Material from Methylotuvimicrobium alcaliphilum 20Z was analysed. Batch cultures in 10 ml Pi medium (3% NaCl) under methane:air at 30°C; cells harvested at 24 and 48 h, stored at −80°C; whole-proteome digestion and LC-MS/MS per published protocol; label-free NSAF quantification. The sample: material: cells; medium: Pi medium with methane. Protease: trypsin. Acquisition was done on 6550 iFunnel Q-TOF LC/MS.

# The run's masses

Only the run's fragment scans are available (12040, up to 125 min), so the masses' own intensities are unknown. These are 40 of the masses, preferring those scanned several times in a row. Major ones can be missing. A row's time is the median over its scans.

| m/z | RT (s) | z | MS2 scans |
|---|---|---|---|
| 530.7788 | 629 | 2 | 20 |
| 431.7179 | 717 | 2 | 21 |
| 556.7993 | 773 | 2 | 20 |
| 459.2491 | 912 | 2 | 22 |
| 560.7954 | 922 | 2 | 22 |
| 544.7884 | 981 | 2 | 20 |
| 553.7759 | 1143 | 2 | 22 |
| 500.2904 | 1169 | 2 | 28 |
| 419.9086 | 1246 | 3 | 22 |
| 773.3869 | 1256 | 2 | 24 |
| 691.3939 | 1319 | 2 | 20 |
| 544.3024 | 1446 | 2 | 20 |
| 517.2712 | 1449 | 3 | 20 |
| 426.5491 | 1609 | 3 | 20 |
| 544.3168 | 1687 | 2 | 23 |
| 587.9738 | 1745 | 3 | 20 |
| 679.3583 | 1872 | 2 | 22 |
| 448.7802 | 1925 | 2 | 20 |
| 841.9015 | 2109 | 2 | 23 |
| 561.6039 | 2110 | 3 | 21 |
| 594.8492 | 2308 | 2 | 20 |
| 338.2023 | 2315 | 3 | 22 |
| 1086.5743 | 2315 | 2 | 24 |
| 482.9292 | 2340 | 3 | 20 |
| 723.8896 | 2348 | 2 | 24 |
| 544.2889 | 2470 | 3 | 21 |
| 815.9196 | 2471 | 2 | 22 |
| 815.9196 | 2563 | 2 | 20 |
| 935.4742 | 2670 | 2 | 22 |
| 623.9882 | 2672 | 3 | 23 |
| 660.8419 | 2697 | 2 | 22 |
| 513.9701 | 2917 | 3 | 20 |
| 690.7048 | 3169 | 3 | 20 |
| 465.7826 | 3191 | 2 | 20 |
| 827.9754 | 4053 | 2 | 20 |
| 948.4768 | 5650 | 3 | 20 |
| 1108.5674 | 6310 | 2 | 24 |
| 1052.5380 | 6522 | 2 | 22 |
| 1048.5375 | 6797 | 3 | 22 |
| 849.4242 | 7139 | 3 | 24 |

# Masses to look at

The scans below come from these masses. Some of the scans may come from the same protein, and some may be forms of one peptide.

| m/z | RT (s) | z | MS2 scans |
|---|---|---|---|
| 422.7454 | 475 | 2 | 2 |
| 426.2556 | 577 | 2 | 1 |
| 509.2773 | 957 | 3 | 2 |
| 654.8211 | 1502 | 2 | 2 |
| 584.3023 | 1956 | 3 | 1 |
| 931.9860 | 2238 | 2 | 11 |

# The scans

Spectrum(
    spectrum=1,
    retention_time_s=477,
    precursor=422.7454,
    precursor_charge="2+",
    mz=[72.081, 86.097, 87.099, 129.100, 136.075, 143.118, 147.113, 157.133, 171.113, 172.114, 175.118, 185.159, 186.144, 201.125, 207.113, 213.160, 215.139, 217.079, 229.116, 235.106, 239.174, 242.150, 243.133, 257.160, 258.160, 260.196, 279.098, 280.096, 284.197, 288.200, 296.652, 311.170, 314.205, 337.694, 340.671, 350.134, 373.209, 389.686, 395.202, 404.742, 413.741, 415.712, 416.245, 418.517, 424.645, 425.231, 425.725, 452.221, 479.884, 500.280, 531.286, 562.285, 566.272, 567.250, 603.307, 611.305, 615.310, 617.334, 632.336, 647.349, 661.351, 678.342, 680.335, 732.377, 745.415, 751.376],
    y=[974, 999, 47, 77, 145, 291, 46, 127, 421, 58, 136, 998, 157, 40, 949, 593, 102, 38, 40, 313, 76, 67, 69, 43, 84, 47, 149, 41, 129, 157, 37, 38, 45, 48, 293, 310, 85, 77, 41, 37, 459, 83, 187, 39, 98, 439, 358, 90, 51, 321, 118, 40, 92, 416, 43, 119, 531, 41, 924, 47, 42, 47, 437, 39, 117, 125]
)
Peak assignments: 175.118 -> y(1) +R; 531.286 -> y(5); 632.336 -> y(6) +T; 745.415 -> y(7) +L; 373.209 -> y(7)^2; 213.160 -> b(2) +VL; 314.205 -> b(3) +T; 500.280 -> b(5) +DA; 257.160 -> y(2)-17; 615.310 -> y(6)-17; 413.741 -> p-18^2; 242.150 -> int(AAV); 72.081 -> imm V; 86.097 -> imm L/I; 87.099 -> imm L/I M+1
Top candidate: VLTDAAVR
P(correct): 95%
Could also be: none found
From: DNA-directed RNA polymerase subunit beta' (rpoC, G4STM4)

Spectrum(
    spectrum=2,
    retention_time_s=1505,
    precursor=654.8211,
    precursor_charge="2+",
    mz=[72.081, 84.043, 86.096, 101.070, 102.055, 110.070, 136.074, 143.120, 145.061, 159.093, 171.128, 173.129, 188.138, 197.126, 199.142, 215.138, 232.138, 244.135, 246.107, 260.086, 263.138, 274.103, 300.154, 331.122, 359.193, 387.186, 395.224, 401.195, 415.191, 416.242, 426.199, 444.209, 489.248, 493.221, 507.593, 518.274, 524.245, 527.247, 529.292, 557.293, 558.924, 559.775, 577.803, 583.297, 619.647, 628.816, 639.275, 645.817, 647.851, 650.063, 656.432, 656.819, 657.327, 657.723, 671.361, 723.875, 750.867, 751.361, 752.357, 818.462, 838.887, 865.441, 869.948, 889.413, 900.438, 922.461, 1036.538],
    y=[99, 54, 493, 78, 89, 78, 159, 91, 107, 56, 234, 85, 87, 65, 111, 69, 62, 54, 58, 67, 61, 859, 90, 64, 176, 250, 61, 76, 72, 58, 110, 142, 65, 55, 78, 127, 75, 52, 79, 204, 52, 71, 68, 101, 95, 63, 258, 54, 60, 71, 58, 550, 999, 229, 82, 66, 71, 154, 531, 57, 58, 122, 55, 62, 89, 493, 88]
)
Peak assignments: 232.138 -> y(2) +GR; 524.245 -> y(4) +EY; 639.275 -> y(5) +D; 752.357 -> y(6) +I; 865.441 -> y(7) +I; 922.461 -> y(8) +G; 518.274 -> y(9)^2 +I; 145.061 -> b(2) +SG; 274.103 -> b(3) +E; 387.186 -> b(4) +I; 444.209 -> b(5) +G; 557.293 -> b(6) +I; 426.199 -> b(5)-18; 246.107 -> a(3); 359.193 -> a(4); 645.817 -> p-18^2; 300.154 -> int(GEI); 84.043 -> imm E-18; 86.096 -> imm L/I; 102.055 -> imm E; 136.074 -> imm Y
Top candidate: SGEIGIIDEYGR
P(correct): 99%
Could also be: none found
From: DNA-directed RNA polymerase subunit beta' (rpoC, G4STM4)

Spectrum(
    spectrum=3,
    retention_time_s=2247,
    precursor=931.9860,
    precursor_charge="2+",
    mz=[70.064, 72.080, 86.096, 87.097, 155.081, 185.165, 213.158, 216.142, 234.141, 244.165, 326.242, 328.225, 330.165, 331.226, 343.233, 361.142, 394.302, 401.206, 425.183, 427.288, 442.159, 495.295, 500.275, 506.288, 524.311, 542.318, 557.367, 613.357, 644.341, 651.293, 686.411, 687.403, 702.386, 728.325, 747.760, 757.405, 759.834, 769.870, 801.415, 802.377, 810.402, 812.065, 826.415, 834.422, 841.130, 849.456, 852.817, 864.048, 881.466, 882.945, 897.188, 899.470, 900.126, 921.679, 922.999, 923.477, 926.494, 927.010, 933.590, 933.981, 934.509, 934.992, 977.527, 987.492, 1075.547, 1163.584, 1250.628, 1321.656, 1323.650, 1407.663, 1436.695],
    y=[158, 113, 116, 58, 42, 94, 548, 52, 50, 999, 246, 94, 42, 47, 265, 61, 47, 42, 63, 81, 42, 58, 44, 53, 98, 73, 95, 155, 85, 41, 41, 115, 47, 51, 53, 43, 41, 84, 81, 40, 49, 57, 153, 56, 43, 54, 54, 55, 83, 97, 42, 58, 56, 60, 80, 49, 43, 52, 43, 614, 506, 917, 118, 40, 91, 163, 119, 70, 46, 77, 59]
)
Peak assignments: 244.165 -> y(2) +PK; 343.233 -> y(3) +V; 557.367 -> y(5) +TL; 686.411 -> y(6) +E; 849.456 -> y(7) +Y; 977.527 -> y(8) +Q; 1163.584 -> y(10) +GE; 1250.628 -> y(11) +S; 1321.656 -> y(12) +A; 1436.695 -> y(13) +D; 213.158 -> b(2) +VI; 326.242 -> b(3) +I; 427.288 -> b(4) +T; 542.318 -> b(5) +D; 613.357 -> b(6) +A; 757.405 -> b(8) +SG; 1407.663 -> b(13); 524.311 -> b(5)-18; 185.165 -> a(2); 922.999 -> p-18^2; 923.477 -> p-17^2; 328.225 -> int(IIT); 330.165 -> int(ITD); 70.064 -> imm P; 72.080 -> imm V; 86.096 -> imm L/I
Top candidate: VIITDASGEQYETLVPK
P(correct): 99%
Could also be: none found
From: DNA-directed RNA polymerase subunit beta' (rpoC, G4STM4)

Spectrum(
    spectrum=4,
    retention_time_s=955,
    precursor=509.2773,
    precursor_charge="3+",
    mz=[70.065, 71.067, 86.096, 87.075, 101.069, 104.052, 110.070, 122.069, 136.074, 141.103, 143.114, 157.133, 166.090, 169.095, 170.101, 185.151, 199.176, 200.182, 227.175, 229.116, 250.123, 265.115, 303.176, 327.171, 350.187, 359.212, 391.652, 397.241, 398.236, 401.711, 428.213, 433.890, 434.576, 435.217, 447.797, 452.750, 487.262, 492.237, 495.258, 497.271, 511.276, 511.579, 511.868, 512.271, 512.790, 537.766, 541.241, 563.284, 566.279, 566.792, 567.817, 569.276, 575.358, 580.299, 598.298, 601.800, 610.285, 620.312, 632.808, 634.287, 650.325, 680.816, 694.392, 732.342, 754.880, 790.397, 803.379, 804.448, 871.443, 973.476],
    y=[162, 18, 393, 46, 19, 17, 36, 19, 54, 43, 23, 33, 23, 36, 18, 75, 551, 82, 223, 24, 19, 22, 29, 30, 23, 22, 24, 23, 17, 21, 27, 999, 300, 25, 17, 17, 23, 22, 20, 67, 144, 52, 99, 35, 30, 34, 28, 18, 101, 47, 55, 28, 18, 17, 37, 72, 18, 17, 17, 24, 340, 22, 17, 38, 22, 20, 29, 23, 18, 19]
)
Peak assignments: 303.176 -> y(2) +QR; 569.276 -> y(4) +HE; 732.342 -> y(5) +Y; 803.379 -> y(6) +A; 973.476 -> y(8) +GL; 537.766 -> y(9)^2 +T; 566.279 -> y(10)^2 +G; 601.800 -> y(11)^2 +A; 650.325 -> y(12)^2 +P; 227.175 -> b(2) +LI; 497.271 -> int(PAGTGL); 70.065 -> imm P; 86.096 -> imm L/I; 110.070 -> imm H; 136.074 -> imm Y; 71.067 -> imm P M+1
Top candidate: LIPAGTGLAYHEQR
P(correct): 90%
Could also be: none found
From: DNA-directed RNA polymerase subunit beta' (rpoC, G4STM4)

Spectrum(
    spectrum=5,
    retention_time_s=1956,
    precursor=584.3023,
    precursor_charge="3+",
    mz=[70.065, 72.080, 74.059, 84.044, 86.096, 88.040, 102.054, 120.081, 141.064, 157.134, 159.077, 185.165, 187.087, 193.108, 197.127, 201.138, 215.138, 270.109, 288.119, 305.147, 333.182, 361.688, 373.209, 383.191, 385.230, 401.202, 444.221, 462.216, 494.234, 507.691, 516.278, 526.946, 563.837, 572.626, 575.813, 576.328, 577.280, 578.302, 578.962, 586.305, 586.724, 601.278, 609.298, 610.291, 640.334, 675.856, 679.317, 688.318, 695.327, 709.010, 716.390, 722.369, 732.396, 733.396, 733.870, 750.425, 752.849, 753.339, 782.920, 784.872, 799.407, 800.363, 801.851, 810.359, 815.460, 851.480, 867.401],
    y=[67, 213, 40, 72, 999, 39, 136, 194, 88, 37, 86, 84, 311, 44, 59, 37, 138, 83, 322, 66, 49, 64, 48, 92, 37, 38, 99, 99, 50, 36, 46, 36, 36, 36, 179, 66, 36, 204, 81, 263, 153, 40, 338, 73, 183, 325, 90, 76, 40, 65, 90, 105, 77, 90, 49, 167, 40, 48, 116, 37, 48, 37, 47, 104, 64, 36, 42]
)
Peak assignments: 750.425 -> y(6); 851.480 -> y(7) +T; 575.813 -> y(10)^2 +GEL; 640.334 -> y(11)^2 +E; 675.856 -> y(12)^2 +A; 732.396 -> y(13)^2 +I; 782.920 -> y(14)^2 +T; 288.119 -> b(3) +GET; 401.202 -> b(4) +I; 601.278 -> b(6) +AE; 733.396 -> y(6)-17; 270.109 -> b(3)-18; 383.191 -> b(4)-18; 609.298 -> b(12)-18^2; 159.077 -> a(2); 373.209 -> a(4); 578.302 -> p-18^3; 197.127 -> int(TI-18); 215.138 -> int(TI); 70.065 -> imm P; 74.059 -> imm T; 84.044 -> imm E-18; 86.096 -> imm L/I; 88.040 -> imm D; 102.054 -> imm E
Top candidate: GETIAEGELTPHDILR
P(correct): 90%
Could also be: none found
From: DNA-directed RNA polymerase subunit beta' (rpoC, G4STM4)

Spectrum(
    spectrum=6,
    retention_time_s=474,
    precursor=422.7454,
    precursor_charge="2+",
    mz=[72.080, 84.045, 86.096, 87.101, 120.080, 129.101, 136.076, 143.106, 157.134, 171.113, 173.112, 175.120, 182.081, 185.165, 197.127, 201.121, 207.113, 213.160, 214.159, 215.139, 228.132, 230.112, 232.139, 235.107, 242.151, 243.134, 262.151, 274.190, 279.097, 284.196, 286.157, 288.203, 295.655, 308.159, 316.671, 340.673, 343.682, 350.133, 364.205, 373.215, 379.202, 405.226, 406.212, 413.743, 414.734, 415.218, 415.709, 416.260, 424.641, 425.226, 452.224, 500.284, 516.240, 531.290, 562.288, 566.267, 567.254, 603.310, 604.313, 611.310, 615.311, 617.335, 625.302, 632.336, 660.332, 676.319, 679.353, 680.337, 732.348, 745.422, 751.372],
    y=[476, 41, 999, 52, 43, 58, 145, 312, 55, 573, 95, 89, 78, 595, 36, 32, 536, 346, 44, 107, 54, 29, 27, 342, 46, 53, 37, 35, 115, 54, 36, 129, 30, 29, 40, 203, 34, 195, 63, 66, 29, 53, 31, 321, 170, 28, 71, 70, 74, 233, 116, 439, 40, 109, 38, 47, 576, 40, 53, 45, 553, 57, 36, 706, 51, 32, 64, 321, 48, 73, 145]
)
The same precursor as scan 1 and at about the same time. Shared peaks include scan 1's b(2), y(1), y(5), y(6), y(7) and y(7)^2.
Peak assignments: 175.120 -> y(1) +R; 274.190 -> y(2) +V; 416.260 -> y(4) +AA; 531.290 -> y(5) +D; 632.336 -> y(6) +T; 316.671 -> y(6)^2; 745.422 -> y(7) +L; 373.215 -> y(7)^2; 213.160 -> b(2) +VL; 615.311 -> y(6)-17; 308.159 -> y(6)-17^2; 364.205 -> y(7)-18^2; 185.165 -> a(2); 413.743 -> p-18^2; 171.113 -> int(AV); 197.127 -> int(LT-18); 215.139 -> int(LT); 242.151 -> int(AAV); 72.080 -> imm V; 86.096 -> imm L/I; 87.101 -> imm L/I M+1
Top candidate: VLTDAAVR
P(correct): 99%
Could also be: none found
From: DNA-directed RNA polymerase subunit beta' (rpoC, G4STM4)

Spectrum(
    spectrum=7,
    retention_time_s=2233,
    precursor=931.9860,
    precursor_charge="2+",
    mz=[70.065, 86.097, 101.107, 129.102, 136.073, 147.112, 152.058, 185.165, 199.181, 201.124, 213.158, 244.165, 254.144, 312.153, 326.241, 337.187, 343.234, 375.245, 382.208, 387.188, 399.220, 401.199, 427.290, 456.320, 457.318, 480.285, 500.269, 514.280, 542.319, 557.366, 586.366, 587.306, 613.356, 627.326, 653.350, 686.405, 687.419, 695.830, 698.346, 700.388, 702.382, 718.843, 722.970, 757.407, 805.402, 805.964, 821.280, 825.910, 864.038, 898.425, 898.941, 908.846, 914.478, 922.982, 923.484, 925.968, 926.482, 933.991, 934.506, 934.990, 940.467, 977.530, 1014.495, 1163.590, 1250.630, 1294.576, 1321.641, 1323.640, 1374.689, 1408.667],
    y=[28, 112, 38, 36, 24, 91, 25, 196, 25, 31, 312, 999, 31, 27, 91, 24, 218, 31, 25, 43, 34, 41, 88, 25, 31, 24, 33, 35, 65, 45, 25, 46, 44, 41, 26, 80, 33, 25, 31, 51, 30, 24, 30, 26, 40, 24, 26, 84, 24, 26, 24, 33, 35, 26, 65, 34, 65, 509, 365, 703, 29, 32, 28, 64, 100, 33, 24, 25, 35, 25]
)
Same precursor as scan 3 and at about the same time. Recurring here: that scan's y(2), y(3), y(5), y(6), y(8), y(10), y(11) and y(12).
Peak assignments: 147.112 -> y(1) +K; 244.165 -> y(2) +P; 343.234 -> y(3) +V; 456.320 -> y(4) +L; 557.366 -> y(5) +T; 686.405 -> y(6) +E; 977.530 -> y(8) +QY; 1163.590 -> y(10) +GE; 1250.630 -> y(11) +S; 1321.641 -> y(12) +A; 718.843 -> y(13)^2 +D; 825.910 -> y(15)^2 +IT; 213.158 -> b(2) +VI; 326.241 -> b(3) +I; 427.290 -> b(4) +T; 542.319 -> b(5) +D; 613.356 -> b(6) +A; 700.388 -> b(7) +S; 757.407 -> b(8) +G; 1014.495 -> b(10) +EQ; 129.102 -> y(1)-18; 185.165 -> a(2); 922.982 -> p-18^2; 923.484 -> p-17^2; 401.199 -> int(ITDA); 70.065 -> imm P; 86.097 -> imm L/I; 101.107 -> imm K; 136.073 -> imm Y
Top candidate: VIITDASGEQYETLVPK
P(correct): 99%
Could also be: none found
From: DNA-directed RNA polymerase subunit beta' (rpoC, G4STM4)

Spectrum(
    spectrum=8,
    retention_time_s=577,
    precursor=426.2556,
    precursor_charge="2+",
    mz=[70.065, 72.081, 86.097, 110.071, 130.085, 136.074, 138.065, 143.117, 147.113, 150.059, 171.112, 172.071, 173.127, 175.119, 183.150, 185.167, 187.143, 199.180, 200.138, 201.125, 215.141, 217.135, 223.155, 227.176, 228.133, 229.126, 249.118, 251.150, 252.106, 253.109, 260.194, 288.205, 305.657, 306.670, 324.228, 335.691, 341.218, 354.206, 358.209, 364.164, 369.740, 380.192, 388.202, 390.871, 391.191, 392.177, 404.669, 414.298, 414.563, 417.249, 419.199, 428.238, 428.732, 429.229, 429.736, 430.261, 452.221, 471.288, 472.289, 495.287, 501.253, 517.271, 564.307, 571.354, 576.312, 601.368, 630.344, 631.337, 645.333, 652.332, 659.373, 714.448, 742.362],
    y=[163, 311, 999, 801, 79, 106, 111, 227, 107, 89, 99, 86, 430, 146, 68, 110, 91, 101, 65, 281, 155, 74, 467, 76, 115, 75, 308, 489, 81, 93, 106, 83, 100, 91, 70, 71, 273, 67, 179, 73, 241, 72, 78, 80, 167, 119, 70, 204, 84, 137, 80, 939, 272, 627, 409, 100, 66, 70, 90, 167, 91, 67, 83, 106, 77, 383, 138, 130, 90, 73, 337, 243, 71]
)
Peak assignments: 175.119 -> y(1) +R; 288.205 -> y(2) +I; 601.368 -> y(5) +EAI; 714.448 -> y(6) +I; 251.150 -> b(2) +HI; 380.192 -> b(3) +E; 564.307 -> b(5) +AI; 223.155 -> a(2); 417.249 -> p-18^2; 86.097 -> imm L/I; 110.071 -> imm H
Top candidate: HIEAIIR
P(correct): 98%
Could also be: none found
From: DNA-directed RNA polymerase subunit beta' (rpoC, G4STM4)

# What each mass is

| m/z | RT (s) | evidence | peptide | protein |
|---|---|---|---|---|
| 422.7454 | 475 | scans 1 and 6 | VLTDAAVR | rpoC |
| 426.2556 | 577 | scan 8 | HIEAIIR | rpoC |
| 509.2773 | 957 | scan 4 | LIPAGTGLAYHEQR | rpoC |
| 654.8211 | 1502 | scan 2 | SGEIGIIDEYGR | rpoC |
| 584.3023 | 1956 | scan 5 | GETIAEGELTPHDILR | rpoC |
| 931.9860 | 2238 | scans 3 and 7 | VIITDASGEQYETLVPK | rpoC |

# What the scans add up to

- Scans 1, 2, 3, 4, 5, 6, 7 and 8: 6 peptides of DNA-directed RNA polymerase subunit beta' (rpoC, G4STM4). These scans cover residues 979-990, 1175-1191, 1206-1221, 1251-1257, 1330-1337 and 1355-1368 of its 1404 residues.